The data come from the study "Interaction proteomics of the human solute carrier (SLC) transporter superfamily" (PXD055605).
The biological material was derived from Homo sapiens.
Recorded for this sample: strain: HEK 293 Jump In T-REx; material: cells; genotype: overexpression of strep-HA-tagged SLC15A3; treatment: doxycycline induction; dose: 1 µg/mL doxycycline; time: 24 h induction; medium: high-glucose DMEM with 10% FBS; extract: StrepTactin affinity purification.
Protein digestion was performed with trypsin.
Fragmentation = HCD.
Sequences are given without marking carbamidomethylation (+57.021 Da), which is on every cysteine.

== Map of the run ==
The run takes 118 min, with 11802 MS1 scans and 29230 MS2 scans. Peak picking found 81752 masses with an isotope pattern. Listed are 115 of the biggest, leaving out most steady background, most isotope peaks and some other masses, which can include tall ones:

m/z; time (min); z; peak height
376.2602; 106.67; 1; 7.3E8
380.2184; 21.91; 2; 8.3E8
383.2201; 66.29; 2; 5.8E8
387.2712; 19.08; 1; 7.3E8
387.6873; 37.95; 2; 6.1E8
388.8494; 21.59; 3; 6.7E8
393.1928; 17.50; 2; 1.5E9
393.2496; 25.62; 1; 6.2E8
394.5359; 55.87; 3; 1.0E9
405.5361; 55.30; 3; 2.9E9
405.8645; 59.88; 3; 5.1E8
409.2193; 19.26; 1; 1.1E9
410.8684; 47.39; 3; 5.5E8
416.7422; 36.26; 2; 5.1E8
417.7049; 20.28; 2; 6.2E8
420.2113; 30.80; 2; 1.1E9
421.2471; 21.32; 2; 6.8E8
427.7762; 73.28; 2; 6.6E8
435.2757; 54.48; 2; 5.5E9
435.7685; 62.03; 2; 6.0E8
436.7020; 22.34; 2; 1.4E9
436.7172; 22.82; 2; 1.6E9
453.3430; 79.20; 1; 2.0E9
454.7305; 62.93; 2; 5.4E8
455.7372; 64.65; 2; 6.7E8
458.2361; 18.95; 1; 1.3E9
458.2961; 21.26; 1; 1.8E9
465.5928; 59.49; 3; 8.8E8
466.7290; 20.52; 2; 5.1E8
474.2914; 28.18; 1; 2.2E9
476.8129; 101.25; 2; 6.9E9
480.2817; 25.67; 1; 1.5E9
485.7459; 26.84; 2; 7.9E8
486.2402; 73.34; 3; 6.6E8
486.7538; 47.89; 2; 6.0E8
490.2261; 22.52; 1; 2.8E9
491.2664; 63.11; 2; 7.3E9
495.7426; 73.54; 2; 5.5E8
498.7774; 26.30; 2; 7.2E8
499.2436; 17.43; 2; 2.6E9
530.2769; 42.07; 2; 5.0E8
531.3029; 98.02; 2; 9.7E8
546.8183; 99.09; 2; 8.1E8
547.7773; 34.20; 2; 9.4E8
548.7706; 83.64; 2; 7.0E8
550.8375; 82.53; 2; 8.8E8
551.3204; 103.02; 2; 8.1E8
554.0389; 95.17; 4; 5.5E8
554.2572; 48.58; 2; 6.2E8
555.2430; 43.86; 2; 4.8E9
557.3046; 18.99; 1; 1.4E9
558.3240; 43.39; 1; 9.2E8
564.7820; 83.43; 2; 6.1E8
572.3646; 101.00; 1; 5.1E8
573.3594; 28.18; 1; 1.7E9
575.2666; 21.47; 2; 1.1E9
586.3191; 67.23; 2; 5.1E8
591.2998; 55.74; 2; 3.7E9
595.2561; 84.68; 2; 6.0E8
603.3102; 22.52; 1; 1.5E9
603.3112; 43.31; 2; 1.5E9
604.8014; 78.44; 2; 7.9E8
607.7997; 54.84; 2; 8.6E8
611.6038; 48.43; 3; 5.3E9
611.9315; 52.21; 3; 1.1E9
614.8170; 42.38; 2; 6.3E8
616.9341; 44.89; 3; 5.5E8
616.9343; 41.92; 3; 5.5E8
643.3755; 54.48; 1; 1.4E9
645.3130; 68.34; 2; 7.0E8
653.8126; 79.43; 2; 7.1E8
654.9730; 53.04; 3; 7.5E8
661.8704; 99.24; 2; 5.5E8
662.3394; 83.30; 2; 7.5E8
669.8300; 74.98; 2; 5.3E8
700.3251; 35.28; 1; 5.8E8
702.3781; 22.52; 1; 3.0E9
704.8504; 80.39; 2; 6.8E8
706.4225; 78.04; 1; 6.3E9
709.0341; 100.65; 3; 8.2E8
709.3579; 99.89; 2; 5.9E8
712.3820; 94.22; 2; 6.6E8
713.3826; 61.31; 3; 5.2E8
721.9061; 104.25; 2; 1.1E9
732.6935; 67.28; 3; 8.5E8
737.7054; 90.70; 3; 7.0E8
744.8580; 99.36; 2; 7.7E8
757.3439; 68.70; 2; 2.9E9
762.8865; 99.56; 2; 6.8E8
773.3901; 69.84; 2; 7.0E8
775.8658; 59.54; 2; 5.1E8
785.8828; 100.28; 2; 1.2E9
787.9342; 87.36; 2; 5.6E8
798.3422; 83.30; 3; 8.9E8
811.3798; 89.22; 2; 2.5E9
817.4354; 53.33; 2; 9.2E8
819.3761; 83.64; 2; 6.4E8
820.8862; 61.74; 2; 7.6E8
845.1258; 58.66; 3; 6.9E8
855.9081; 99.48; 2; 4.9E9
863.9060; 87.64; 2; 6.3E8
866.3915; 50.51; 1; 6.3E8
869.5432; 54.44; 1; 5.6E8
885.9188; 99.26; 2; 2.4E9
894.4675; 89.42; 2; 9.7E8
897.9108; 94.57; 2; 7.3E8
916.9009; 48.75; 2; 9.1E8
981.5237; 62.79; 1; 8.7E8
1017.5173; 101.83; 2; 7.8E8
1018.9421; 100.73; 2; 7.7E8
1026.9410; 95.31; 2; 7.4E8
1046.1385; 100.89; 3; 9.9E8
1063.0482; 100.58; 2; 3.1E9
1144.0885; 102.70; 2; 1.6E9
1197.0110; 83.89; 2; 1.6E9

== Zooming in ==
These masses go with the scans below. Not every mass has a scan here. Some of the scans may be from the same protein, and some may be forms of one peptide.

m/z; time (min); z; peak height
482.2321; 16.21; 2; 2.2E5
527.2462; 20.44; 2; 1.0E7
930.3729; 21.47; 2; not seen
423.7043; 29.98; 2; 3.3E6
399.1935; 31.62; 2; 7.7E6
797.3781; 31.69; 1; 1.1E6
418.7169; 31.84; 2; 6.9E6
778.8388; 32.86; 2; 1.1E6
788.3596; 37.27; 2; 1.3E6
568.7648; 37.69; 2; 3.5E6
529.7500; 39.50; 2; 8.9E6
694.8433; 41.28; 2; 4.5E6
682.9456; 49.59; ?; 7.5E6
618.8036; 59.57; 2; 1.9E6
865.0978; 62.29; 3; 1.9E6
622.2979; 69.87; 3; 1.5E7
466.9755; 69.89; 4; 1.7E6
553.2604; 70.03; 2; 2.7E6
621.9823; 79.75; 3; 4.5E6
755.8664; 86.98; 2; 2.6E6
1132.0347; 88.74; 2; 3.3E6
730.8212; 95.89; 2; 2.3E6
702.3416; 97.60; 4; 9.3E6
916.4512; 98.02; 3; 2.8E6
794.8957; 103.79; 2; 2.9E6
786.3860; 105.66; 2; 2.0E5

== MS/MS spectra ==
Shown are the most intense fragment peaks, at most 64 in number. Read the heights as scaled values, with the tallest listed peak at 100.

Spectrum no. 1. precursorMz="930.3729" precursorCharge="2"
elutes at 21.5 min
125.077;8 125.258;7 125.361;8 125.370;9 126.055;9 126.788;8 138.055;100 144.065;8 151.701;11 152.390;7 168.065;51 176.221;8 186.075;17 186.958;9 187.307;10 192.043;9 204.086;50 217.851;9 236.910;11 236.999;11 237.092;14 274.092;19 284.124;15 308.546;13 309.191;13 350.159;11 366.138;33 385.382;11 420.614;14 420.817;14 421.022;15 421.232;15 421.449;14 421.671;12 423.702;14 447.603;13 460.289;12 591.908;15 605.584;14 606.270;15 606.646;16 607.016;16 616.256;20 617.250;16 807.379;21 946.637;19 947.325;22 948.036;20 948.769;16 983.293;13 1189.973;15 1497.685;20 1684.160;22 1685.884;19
ID: no peptide assigned

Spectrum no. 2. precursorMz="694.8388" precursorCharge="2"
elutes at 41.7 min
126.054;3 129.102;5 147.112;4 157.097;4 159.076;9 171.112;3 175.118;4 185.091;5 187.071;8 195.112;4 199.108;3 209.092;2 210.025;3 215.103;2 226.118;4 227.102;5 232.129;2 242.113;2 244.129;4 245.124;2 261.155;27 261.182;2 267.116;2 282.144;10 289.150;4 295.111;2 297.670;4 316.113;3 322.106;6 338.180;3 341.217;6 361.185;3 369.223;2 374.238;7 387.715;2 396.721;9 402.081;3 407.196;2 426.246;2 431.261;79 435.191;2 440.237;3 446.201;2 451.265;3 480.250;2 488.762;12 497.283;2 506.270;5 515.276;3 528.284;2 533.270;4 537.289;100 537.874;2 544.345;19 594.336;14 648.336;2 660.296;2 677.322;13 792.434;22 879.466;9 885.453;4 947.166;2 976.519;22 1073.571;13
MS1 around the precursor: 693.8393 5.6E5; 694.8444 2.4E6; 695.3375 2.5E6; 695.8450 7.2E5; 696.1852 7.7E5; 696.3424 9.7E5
ID: DAEPPSPTPAGPPR
Certainty: 90%
Annotation: y11²⁺ = 537.289, y8 = 792.434, y10 = 976.519, y6 = 594.336, y11 = 1073.571, y10²⁺ = 488.762, int PPS = 282.144, a2 = 159.076, y8²⁺ = 396.721, y9 = 879.466, b2 = 187.071, int EP = 227.102, int PS = 185.091, int PAG = 226.118, int PP = 195.112, y1 = 175.118, int PS-CO = 157.097, int PT = 199.108, int PT-CO = 171.112, y9²⁺ = 440.237, b3 = 316.113, y4 = 426.246, int EP-H2O = 209.092, y3 = 369.223, y11-H2O²⁺ = 528.284, y8-H2O²⁺ = 387.715, y5 = 497.283

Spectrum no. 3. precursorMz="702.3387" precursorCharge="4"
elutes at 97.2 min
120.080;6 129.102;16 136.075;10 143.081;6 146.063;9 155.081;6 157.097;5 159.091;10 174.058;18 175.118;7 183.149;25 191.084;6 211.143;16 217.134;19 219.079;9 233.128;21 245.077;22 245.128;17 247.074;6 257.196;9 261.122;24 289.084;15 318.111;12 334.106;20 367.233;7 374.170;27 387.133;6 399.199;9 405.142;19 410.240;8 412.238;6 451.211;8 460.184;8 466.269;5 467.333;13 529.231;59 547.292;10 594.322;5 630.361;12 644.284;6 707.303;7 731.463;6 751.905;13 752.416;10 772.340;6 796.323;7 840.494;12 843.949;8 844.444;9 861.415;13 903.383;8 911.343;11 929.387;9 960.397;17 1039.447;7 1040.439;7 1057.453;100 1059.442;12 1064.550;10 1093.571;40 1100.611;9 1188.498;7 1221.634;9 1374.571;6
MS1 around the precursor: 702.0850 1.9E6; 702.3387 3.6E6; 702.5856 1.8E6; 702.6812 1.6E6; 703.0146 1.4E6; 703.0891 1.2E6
ID: KKPIPFEPYISMDAMPGMQNMHDK selected as M+1
Certainty: 99%
Annotation: y9 = 1057.453, y9²⁺ = 529.231, int PFE = 374.170, int SMD = 334.106, int SMDA = 405.142, y8 = 960.397, b2²⁺ = 129.102, b4 = 467.333, int MDA = 318.111, b7 = 840.494, imm Y = 136.075, y3 = 399.199, b2 = 257.196, b9 = 1100.611, y7 = 903.383, y9-NH3 = 1040.439, int PYISMD = 707.303, y9-H2O = 1039.447, y10 = 1188.498, imm F = 120.080, b7-NH3²⁺ = 412.238, y5 = 644.284, y6 = 772.340, y12 = 1374.571

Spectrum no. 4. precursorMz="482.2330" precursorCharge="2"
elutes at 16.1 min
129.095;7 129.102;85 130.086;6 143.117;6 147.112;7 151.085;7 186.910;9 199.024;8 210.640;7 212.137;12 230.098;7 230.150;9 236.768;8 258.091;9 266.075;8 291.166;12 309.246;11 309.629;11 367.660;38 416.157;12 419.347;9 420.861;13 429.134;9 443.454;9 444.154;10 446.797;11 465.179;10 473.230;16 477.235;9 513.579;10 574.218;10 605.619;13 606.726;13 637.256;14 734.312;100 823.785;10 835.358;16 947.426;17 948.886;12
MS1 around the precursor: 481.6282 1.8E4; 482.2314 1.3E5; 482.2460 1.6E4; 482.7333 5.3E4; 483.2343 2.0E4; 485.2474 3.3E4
ID: KTPCGEGSK
Certainty: 99%
Annotation: y7 = 734.312, y1-H2O = 129.102, y7²⁺ = 367.660, precursor-H2O²⁺ = 473.230, y8 = 835.358, y6 = 637.256, y3 = 291.166, int TPCG = 416.157, b2-H2O = 212.137, int PCGE = 444.154, int PC = 258.091, b2 = 230.150, y1 = 147.112, y1-NH3 = 130.086

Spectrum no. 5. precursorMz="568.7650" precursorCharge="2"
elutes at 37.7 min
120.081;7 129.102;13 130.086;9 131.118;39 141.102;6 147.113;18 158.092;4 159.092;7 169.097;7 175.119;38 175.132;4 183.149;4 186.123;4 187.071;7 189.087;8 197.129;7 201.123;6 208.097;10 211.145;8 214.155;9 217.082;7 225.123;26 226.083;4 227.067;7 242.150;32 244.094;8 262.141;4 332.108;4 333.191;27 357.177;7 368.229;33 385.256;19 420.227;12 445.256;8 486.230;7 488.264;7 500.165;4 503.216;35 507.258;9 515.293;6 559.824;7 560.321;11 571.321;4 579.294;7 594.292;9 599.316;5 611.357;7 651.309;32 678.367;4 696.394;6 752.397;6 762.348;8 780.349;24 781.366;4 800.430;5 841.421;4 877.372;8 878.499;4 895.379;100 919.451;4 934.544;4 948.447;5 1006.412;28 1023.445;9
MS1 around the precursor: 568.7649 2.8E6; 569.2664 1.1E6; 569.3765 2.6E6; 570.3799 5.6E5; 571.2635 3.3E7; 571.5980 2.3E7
ID: LQDEGSSSWK
Certainty: 99%
Annotation: y8 = 895.379, y9-H2O²⁺ = 503.216, y6 = 651.309, b2 = 242.150, y9-NH3 = 1006.412, y2 = 333.191, b2-NH3 = 225.123, y7 = 780.349, y1 = 147.113, y1-H2O = 129.102, y3 = 420.227, y4 = 507.258, y5 = 594.292, a2 = 214.155, y1-NH3 = 130.086, y9 = 1023.445, y7-H2O = 762.348, y8-H2O = 877.372, int QD = 244.094, imm W = 159.092, b3 = 357.177, int EG = 187.071

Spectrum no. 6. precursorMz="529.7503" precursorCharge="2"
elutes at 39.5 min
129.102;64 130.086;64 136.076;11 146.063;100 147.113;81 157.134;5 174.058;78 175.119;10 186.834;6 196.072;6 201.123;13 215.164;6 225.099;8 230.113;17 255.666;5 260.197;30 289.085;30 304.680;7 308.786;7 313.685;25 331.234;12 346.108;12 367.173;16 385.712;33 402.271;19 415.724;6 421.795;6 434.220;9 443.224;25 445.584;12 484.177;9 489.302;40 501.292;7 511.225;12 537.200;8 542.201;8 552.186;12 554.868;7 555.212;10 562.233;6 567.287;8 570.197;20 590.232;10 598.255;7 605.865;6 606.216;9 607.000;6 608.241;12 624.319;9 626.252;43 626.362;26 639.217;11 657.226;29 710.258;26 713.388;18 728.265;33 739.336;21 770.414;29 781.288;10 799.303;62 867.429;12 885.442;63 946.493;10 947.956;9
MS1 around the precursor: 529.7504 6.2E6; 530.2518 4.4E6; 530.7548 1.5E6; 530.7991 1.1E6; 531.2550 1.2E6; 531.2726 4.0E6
ID: [+42.0106]-MDGSHSAALK
Certainty: 99%
Annotation: a1 = 146.063, y1 = 147.113, b1 = 174.058, y1-NH3 = 130.086, y1-H2O = 129.102, y9 = 885.442, b8 = 799.303, y5 = 489.302, b7 = 728.265, y8²⁺ = 385.712, y2 = 260.197, b2 = 289.085, b6 = 657.226, y8 = 770.414, y6 = 626.362, b7-H2O = 710.258, y6²⁺ = 313.685, y9²⁺ = 443.224, b5 = 570.197, y4 = 402.271, y7 = 713.388, int SAA = 230.113, int HSAA = 367.173, b3 = 346.108, y3 = 331.234, y9-H2O = 867.429, b5-H2O = 552.186, b6-H2O = 639.217, b8-H2O = 781.288, y9-H2O²⁺ = 434.220, int SH = 225.099, a5 = 542.201, y6-H2O²⁺ = 304.680

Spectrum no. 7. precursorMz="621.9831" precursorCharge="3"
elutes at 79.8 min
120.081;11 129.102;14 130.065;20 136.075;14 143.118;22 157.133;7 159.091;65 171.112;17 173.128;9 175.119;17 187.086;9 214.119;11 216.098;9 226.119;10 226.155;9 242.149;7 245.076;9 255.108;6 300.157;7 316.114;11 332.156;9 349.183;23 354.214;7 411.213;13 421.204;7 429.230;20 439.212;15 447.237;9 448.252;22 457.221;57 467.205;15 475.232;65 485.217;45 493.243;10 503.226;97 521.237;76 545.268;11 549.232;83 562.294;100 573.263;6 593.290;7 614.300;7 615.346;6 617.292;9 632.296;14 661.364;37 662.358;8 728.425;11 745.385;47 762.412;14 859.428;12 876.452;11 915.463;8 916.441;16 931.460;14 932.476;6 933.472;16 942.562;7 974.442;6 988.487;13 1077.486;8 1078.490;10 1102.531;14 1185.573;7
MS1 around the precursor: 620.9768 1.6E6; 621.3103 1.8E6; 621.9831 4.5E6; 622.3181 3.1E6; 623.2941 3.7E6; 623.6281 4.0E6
ID: KPQYDIWGNTVNVSSR
Certainty: 99%
Annotation: y5 = 562.294, imm W = 159.091, b6 = 745.385, y6 = 661.364, y3 = 349.183, y4 = 448.252, y1 = 175.119, y9 = 933.472, y9-NH3 = 916.441, b5 = 632.296, imm Y = 136.075, b7 = 931.460, b9 = 1102.531, y7 = 762.412, b8 = 988.487, y8-NH3 = 859.428, y5-NH3 = 545.268, y8 = 876.452, int VN = 214.119, int PQ = 226.119, y3-NH3 = 332.156, b2 = 226.155, int PQYDI = 617.292, int NT = 216.098, y9-H2O = 915.463, b10-H2O²⁺ = 593.290, b5-H2O = 614.300, b3 = 354.214, b10-H2O = 1185.573, precursor²⁺ = 932.476

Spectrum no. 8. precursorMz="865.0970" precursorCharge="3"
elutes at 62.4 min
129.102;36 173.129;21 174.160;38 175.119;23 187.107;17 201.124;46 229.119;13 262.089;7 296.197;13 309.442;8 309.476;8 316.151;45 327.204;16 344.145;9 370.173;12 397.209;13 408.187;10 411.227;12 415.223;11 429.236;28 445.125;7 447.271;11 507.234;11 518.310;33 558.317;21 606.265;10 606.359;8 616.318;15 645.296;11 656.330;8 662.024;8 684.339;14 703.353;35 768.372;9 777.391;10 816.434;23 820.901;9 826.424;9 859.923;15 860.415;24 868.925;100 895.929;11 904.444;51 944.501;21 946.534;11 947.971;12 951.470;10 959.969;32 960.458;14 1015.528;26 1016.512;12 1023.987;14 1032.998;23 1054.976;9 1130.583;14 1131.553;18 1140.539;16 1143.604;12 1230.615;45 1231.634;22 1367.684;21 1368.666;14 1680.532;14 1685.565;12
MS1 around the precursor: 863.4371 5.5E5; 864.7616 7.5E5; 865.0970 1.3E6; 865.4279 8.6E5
ID: no confident match

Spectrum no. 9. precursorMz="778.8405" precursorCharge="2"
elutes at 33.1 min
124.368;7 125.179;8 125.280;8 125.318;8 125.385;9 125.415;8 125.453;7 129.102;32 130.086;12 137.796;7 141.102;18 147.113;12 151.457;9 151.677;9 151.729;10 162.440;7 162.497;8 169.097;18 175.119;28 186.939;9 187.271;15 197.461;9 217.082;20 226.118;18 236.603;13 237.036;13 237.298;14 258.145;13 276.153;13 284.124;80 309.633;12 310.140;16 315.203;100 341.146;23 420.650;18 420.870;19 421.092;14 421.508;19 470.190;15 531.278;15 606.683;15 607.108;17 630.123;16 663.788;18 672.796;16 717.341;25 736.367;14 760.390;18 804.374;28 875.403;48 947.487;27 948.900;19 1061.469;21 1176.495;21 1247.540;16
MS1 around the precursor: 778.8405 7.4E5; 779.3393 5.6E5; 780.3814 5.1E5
ID: [-17.0265]-QTPADGEASGESEPAK
Certainty: 99%
Annotation: y3 = 315.203, int PAD = 284.124, y9 = 875.403, y1-H2O = 129.102, y8 = 804.374, y7 = 717.341, int PADG = 341.146, y11 = 1061.469, y12 = 1176.495, y14-H2O²⁺ = 663.788, y14²⁺ = 672.796, y13 = 1247.540, b3 = 310.140, int PADGE = 470.190, y5 = 531.278, y1 = 147.113, y1-NH3 = 130.086

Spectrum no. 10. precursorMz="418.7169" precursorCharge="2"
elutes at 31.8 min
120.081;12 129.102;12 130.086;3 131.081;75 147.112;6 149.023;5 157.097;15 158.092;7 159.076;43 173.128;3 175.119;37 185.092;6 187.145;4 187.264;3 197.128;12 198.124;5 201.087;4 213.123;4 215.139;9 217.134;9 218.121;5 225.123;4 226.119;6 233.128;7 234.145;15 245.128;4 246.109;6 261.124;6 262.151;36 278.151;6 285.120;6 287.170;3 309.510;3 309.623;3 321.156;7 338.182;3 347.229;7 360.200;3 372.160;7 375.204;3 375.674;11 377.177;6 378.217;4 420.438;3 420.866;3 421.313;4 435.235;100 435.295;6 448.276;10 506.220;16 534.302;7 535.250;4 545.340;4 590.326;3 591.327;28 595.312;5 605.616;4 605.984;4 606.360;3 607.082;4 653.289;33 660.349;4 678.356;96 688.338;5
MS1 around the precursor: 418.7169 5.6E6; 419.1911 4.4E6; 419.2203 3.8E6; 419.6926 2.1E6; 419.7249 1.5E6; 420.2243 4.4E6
ID: SASGVPYR
Certainty: 99%
Annotation: y3 = 435.235, y6 = 678.356, a2 = 131.081, b2 = 159.076, y1 = 175.119, y5 = 591.327, int GV = 157.097, int GV-CO = 129.102, int VP = 197.128, y2-NH3 = 321.156, y4 = 534.302, int PY-CO = 233.128, y1-NH3 = 158.092, int PY = 261.124, b3 = 246.109, b4-H2O = 285.120, y6-H2O = 660.349, y2 = 338.182, y7²⁺ = 375.204

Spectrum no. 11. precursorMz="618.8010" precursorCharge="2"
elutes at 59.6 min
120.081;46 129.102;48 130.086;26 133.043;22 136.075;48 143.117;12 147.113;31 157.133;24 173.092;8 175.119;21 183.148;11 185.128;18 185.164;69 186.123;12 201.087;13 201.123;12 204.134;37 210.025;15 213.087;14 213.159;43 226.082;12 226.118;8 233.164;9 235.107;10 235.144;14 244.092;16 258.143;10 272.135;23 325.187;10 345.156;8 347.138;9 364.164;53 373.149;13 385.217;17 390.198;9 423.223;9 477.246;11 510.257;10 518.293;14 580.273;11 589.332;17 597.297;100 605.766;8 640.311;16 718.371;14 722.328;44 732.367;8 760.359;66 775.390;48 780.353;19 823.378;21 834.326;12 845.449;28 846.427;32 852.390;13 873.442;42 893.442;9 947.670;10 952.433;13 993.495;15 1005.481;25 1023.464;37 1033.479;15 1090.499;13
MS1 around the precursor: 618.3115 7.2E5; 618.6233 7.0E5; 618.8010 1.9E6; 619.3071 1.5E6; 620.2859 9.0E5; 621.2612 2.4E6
ID: RDIPDYLCGK
Certainty: 90%
Annotation: b5 = 597.297, b6 = 760.359, y3 = 364.164, y1-H2O = 129.102, imm Y = 136.075, b7 = 873.442, y2 = 204.134, y1 = 147.113, a7 = 845.449, y1-NH3 = 130.086, a8 = 1005.481, b2 = 272.135, imm C(cam) = 133.043, b3 = 385.217, y5 = 640.311, b8 = 1033.479, y7 = 852.390, b9 = 1090.499, y2-H2O = 186.123, b5-NH3 = 580.273, y4 = 477.246, y3-NH3 = 347.138, a6 = 732.367

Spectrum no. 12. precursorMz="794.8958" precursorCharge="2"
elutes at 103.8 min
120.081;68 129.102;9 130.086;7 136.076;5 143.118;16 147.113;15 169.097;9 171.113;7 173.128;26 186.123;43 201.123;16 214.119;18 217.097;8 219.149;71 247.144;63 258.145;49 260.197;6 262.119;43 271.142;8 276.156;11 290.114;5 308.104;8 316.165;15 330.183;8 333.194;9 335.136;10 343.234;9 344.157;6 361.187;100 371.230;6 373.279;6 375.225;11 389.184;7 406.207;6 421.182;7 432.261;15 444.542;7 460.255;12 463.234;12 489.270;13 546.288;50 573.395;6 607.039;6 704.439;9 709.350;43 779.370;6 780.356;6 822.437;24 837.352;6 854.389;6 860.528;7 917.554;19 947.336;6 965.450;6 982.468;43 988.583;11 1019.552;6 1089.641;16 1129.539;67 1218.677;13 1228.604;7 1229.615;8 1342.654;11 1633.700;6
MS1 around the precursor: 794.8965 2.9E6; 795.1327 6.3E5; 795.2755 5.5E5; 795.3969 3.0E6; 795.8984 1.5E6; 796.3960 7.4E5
ID: VFNVFCLYGNVEK
Certainty: 99%
Annotation: b3 = 361.187, a2 = 219.149, imm F = 120.081, y9 = 1129.539, b2 = 247.144, y5 = 546.288, y2-H2O = 258.145, int FN = 262.119, int NV-CO = 186.123, y8 = 982.468, y6 = 709.350, y7 = 822.437, int NV = 214.119, y1 = 147.113, a4 = 432.261, y4 = 489.270, b4 = 460.255, y2 = 276.156, y11 = 1342.654, y3 = 375.225, int YGN = 335.136, y1-H2O = 129.102, a3 = 333.194, int GNV = 271.142, y10+i = 1229.615, y1-NH3 = 130.086, y10 = 1228.604, y8-NH3 = 965.450, b3-NH3 = 344.157, imm Y = 136.076

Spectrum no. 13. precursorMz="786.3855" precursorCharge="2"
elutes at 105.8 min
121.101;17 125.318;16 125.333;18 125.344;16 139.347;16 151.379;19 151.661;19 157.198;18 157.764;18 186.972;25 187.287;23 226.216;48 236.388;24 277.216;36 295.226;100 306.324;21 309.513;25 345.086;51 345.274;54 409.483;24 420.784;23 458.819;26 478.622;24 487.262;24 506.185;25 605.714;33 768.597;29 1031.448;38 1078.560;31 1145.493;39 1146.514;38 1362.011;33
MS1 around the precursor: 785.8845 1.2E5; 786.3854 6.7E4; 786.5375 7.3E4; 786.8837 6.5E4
ID: no confident match

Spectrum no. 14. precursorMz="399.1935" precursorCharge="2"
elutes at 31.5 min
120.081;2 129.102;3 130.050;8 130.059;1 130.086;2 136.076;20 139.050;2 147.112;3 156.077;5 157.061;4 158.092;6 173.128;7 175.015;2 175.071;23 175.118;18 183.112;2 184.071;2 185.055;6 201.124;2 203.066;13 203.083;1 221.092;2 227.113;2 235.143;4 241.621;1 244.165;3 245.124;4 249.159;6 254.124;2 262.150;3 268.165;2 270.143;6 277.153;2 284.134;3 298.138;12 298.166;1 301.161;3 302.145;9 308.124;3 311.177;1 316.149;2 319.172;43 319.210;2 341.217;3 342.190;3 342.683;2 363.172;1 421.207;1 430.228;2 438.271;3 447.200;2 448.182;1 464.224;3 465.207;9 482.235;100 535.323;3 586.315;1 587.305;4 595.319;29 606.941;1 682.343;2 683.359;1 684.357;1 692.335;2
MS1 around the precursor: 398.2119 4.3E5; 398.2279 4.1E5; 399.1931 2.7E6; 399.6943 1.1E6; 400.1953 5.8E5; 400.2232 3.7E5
ID: DSLYGSR
Certainty: 99%
Annotation: y4 = 482.235, y3 = 319.172, y5 = 595.319, a2 = 175.071, imm Y = 136.076, y1 = 175.118, b2 = 203.066, b3-H2O = 298.138, y4-NH3 = 465.207, y3-NH3 = 302.145, int SL-CO = 173.128, y1-NH3 = 158.092, int LY-CO = 249.159, b2-H2O = 185.055, y2-NH3 = 245.124, y3-H2O = 301.161, y2 = 262.150, y4-H2O = 464.224, int YGS = 308.124, int SL = 201.124, int SL-H2O = 183.112, b3 = 316.149, y6 = 682.343, int LY = 277.153, int YG = 221.092, y5²⁺ = 298.166, int SLYG = 421.207, y4²⁺ = 241.621

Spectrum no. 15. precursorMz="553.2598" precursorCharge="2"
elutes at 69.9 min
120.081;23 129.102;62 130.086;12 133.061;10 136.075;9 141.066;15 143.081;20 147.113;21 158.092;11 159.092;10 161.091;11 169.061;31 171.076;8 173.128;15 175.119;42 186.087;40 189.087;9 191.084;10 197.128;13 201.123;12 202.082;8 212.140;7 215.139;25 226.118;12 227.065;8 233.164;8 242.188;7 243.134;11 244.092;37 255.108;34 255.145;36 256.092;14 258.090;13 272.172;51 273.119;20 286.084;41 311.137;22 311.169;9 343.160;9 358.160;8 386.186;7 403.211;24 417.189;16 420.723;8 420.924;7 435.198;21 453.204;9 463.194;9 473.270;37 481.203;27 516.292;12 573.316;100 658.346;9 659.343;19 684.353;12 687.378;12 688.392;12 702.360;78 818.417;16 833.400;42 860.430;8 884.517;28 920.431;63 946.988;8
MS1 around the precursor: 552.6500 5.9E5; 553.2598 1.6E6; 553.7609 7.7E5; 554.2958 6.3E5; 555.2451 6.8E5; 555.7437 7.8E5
ID: ANSMEGLMPR
Certainty: 99%
Annotation: y5 = 573.316, y6 = 702.360, y8 = 920.431, y2 = 272.172, y1 = 175.119, y7 = 833.400, b2 = 186.087, y2-NH3 = 255.145, b3-H2O = 255.108, b2-NH3 = 169.061, y3 = 403.211, b3 = 273.119, b3-NH3 = 256.092, y6-H2O = 684.353, y4 = 516.292, a2 = 158.092, int NS = 202.082, y3-NH3 = 386.186

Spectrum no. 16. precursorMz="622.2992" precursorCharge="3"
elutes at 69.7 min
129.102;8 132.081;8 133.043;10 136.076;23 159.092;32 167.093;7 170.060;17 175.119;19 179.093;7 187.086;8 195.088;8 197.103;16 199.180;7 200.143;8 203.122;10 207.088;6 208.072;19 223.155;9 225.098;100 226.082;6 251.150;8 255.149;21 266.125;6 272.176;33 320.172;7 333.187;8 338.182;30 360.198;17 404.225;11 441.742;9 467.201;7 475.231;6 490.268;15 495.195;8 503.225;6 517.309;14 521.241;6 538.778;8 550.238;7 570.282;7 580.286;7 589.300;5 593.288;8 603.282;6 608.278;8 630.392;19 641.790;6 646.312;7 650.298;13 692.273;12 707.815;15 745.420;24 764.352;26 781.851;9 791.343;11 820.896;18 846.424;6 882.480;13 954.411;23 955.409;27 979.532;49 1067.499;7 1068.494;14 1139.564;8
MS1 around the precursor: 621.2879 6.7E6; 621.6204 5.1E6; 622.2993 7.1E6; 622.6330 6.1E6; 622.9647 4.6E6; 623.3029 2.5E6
ID: SHLLDCCPHDILAGTR
Certainty: 99%
Annotation: b2 = 225.098, y9 = 979.532, b3 = 338.182, y13²⁺ = 764.352, y7 = 745.420, y1 = 175.119, y6 = 630.392, y14²⁺ = 820.896, a2 = 197.103, y9²⁺ = 490.268, y12²⁺ = 707.815, y5 = 517.309, y8 = 882.480, y11²⁺ = 650.298, y4 = 404.225, imm C(cam) = 133.043, y8²⁺ = 441.742, int HL-CO = 223.155, int HL = 251.150, y15³⁺ = 593.288, y3 = 333.187, y10 = 1139.564, y10²⁺ = 570.282, b3-H2O = 320.172, b2-H2O = 207.088, y11-NH3²⁺ = 641.790

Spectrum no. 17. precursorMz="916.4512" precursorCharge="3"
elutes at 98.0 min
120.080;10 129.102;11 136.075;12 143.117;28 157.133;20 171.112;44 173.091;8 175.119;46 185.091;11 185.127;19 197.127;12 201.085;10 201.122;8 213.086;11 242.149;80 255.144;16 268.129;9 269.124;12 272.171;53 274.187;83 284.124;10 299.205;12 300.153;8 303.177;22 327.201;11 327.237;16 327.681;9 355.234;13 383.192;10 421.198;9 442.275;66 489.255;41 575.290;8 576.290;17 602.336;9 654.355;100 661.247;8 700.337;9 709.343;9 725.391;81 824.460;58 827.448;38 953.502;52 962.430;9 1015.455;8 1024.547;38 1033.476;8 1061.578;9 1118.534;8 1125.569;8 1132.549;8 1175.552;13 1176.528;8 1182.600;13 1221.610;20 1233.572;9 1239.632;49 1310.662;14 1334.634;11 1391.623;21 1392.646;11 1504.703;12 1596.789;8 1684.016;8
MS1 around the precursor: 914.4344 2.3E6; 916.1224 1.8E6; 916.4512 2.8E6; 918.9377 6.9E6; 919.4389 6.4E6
ID: AVALGFEDTEVTTTAGGTAEVAPDAVPR selected as M+2
Certainty: 90%
Annotation: y6 = 654.355, y7 = 725.391, b3 = 242.149, y4 = 442.275, y8 = 824.460, y2 = 272.171, y9 = 953.502, y13 = 1239.632, y1 = 175.119, b2 = 171.112, y10 = 1024.547, a2 = 143.117, int AL-CO = 157.133, y13-H2O = 1221.610, int AL = 185.127, y2-NH3 = 255.144, a4 = 327.237, y14 = 1310.662, y12 = 1182.600, b4 = 355.234, int VP = 197.127, int PD = 213.086, int PD-CO = 185.091, b13 = 1334.634, int VAPD = 383.192, int AE = 201.085, imm F = 120.080, int APD = 284.124, y6²⁺ = 327.681, b10 = 1033.476, int VT = 201.122, b11 = 1132.549, int TA = 173.091, y17-NH3 = 1596.789, int AEV = 300.153

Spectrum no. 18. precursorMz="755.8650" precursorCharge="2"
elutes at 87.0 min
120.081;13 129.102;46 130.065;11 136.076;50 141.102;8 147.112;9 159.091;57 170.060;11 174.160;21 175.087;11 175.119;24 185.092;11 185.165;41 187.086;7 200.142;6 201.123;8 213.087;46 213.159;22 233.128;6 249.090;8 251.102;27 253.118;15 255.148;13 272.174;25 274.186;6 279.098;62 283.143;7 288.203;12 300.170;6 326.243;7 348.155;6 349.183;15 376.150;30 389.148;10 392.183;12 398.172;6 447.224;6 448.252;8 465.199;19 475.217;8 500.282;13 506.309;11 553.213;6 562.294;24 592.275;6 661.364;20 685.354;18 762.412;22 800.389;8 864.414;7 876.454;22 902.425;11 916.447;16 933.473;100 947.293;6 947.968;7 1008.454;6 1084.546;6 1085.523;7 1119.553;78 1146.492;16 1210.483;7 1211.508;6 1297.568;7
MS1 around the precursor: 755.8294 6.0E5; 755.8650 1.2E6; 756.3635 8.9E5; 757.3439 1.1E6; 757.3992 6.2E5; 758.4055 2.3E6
Against scan 7, the neutral mass is about 353.21 Da lighter. The peaks in common include scan 7's y1, y3, y4, y5, y6, y7, y8 and y9. Moved by the same mass: scan 7's b6 to 392.183 (b3 here).
ID: YDIWGNTVNVSSR
Certainty: 99%
Annotation: y9 = 933.473, y10 = 1119.553, b2 = 279.098, imm W = 159.091, imm Y = 136.076, a2 = 251.102, int IW-CO = 272.174, y5 = 562.294, y1 = 175.119, y7 = 762.412, y8 = 876.454, y6 = 661.364, y9-NH3 = 916.447, y3 = 349.183, b3 = 392.183, y4 = 448.252, int TV = 201.123, int IW = 300.170

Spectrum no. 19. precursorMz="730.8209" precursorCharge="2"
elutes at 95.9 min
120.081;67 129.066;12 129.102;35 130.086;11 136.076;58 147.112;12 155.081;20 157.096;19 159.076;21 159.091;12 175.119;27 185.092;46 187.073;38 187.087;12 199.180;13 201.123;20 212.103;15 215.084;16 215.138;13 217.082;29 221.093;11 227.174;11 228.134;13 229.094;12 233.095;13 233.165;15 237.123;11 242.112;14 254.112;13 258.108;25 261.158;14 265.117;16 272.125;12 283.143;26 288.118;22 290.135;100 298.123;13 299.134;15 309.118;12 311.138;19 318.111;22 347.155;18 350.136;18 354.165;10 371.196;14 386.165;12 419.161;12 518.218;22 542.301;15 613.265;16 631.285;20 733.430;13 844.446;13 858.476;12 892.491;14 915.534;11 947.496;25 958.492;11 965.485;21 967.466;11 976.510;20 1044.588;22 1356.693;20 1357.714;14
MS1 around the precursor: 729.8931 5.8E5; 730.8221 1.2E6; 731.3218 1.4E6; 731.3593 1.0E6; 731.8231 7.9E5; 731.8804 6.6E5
ID: GEMTTYFLNGGPSS
Certainty: 90%
Annotation: y3 = 290.135, imm F = 120.081, imm Y = 136.076, b2 = 187.073, y6 = 518.218, b3 = 318.111, a2 = 159.076, y4 = 347.155, int GGP = 212.103, int GGPS = 299.134, int GPS = 242.112, y5-H2O = 386.165, b4 = 419.161, y3-H2O = 272.125, int NGG = 229.094

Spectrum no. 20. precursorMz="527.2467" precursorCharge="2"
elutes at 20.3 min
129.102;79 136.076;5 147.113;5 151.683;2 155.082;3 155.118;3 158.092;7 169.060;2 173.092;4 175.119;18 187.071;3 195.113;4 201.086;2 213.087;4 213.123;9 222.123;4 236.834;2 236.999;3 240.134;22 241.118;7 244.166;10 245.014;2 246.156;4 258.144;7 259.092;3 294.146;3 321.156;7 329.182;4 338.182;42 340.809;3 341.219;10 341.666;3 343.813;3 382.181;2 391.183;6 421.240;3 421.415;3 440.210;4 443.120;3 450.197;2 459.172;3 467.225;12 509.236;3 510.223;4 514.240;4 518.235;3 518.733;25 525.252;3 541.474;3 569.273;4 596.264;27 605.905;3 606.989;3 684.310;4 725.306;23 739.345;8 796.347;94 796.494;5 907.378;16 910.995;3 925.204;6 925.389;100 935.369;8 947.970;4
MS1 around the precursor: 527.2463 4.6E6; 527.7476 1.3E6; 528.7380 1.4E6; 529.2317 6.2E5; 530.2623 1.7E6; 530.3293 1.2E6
ID: KEAEEEYR
Certainty: 99%
Annotation: y7 = 925.389, y6 = 796.347, y2 = 338.182, y4 = 596.264, precursor-NH3²⁺ = 518.733, y5 = 725.306, b2-H2O = 240.134, y1 = 175.119, y7-H2O = 907.378, y3 = 467.225, b2 = 258.144, y2-NH3 = 321.156, y1-NH3 = 158.092, b2-NH3 = 241.118, imm Y = 136.076, b4-H2O = 440.210, int EA-CO = 173.092, b3 = 329.182, int EAEE = 459.172, precursor-H2O²⁺ = 518.235, int EE = 259.092, y3-NH3 = 450.197, int EA = 201.086

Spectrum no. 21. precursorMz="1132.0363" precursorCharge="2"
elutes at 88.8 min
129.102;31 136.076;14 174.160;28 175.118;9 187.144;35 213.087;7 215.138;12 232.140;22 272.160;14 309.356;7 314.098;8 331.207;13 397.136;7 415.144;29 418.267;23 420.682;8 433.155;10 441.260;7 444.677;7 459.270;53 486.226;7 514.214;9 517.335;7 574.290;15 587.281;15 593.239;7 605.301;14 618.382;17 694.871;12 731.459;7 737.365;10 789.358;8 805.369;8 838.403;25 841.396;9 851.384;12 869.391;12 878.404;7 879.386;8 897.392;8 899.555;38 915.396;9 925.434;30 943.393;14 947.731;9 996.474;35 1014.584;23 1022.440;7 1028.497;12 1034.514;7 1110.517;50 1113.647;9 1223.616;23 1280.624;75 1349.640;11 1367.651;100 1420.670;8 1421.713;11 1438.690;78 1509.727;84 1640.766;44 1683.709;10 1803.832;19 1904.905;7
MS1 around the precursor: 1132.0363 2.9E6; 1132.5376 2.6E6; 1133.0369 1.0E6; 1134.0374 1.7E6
ID: TIGSTYMAASGLNASTYDQVGR
Certainty: 99%
Annotation: y13 = 1367.651, y15 = 1509.727, y14 = 1438.690, y12 = 1280.624, y4 = 459.270, y10 = 1110.517, y16 = 1640.766, a2 = 187.144, y9 = 996.474, y8 = 925.434, y7 = 838.403, y2 = 232.140, y17 = 1803.832, y5 = 574.290, imm Y = 136.076, b3 = 272.160, y3 = 331.207, b2 = 215.138, y13-H2O = 1349.640, y1 = 175.118, y14-H2O = 1420.670, b9-H2O = 878.404, y4-H2O = 441.260

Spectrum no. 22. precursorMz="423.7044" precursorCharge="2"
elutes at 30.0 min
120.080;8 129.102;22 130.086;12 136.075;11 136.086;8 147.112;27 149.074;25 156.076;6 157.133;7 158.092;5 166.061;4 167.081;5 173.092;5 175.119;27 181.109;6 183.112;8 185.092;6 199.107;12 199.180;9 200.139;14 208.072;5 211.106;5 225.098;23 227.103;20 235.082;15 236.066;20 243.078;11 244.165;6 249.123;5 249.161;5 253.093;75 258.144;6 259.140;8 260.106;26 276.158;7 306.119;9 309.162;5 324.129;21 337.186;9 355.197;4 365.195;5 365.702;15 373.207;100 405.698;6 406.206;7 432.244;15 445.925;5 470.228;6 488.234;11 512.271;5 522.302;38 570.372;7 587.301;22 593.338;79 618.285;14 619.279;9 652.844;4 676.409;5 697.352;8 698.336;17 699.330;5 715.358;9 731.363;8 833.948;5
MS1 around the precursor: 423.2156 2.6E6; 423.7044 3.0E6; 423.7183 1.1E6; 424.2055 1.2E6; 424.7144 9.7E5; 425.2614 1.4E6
ID: MQVDPQ[+0.9840]K
Certainty: 98%
Annotation: y3 = 373.207, y1 = 147.112, b2 = 260.106, y1-H2O = 129.102, y5 = 587.301, y6-NH3 = 698.336, y1-NH3 = 130.086, b2-NH3 = 243.078, y4 = 488.234, y6 = 715.358, y6-H2O = 697.352, y2 = 276.158, y2-H2O = 258.144, y4-H2O = 470.228, y3-H2O = 355.197

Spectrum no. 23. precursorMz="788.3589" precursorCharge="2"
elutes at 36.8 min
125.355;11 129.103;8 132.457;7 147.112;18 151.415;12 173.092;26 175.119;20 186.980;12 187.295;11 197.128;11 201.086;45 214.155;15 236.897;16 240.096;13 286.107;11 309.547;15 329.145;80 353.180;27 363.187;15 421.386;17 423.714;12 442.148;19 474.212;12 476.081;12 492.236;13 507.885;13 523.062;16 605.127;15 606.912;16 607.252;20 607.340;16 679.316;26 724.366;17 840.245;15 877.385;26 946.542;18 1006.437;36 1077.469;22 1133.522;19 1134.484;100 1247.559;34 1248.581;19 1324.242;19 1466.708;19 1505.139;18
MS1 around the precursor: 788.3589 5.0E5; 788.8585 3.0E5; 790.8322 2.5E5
ID: AEQLGAEGNVDESQ[+0.9840]K
Certainty: 98%
Annotation: y11 = 1134.484, b3 = 329.145, b2 = 201.086, y9 = 1006.437, y12 = 1247.559, y8 = 877.385, a2 = 173.092, y13-H2O²⁺ = 679.316, y10 = 1077.469, y5 = 607.252, y1 = 147.112, y3 = 363.187, y4 = 492.236, y4-H2O = 474.212, y1-H2O = 129.103

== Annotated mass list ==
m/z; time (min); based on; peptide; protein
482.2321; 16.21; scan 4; KTPCGEGSK; RPS20
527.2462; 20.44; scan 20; KEAEEEYR; LUC7L
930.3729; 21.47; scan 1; not assigned; -
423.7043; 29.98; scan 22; MQVDPQ[+0.9840]K; SLC25A3
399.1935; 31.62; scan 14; DSLYGSR; QPCTL (or a close relative)
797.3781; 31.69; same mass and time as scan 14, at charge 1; DSLYGSR; QPCTL (or a close relative)
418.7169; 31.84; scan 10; SASGVPYR; NIPAL3
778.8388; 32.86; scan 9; [-17.0265]-QTPADGEASGESEPAK; SLC12A2
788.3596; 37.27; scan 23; AEQLGAEGNVDESQ[+0.9840]K; LUC7L
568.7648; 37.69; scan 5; LQDEGSSSWK; SLC33A1
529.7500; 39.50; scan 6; [+42.0106]-MDGSHSAALK; NIPAL3
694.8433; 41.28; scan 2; DAEPPSPTPAGPPR; ADCY6
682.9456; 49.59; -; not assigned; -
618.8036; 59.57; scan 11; RDIPDYLCGK; STUB1
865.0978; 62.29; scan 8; not assigned; -
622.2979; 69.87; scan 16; SHLLDCCPHDILAGTR; LUC7L
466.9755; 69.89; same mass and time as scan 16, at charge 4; SHLLDCCPHDILAGTR; LUC7L
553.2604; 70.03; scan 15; ANSMEGLMPR; ADCY6
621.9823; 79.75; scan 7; KPQYDIWGNTVNVSSR; ADCY6
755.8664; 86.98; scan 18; YDIWGNTVNVSSR; ADCY6
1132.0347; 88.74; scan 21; TIGSTYMAASGLNASTYDQVGR; ADCY6
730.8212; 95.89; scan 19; GEMTTYFLNGGPSS; ADCY6
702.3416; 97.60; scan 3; KKPIPFEPYISMDAMPGMQNMHDK selected as M+1; NIPAL3
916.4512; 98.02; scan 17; AVALGFEDTEVTTTAGGTAEVAPDAVPR selected as M+2; ADCY6
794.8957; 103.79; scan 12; VFNVFCLYGNVEK; HNRNPL
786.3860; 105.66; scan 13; not assigned; -

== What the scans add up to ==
- Scans 2, 7, 15, 17, 18, 19 and 21: 7 peptides of Adenylate cyclase type 6 (ADCY6, O43306). These scans cover residues 49-62, 86-113, 574-583, 1032-1053, 1101-1116 and 1155-1168 of its 1168 residues.
- Scans 3, 6 and 10: 3 peptides of NIPA-like protein 3 (NIPAL3, Q6P499). These scans cover residues 1-10, 325-348 and 391-398 of its 406 residues.
- Scans 16, 20 and 23: 3 peptides of Putative RNA-binding protein Luc7-like 1 (LUC7L, Q9NQ29). These scans cover residues 38-53, 140-154 and 167-174 of its 371 residues.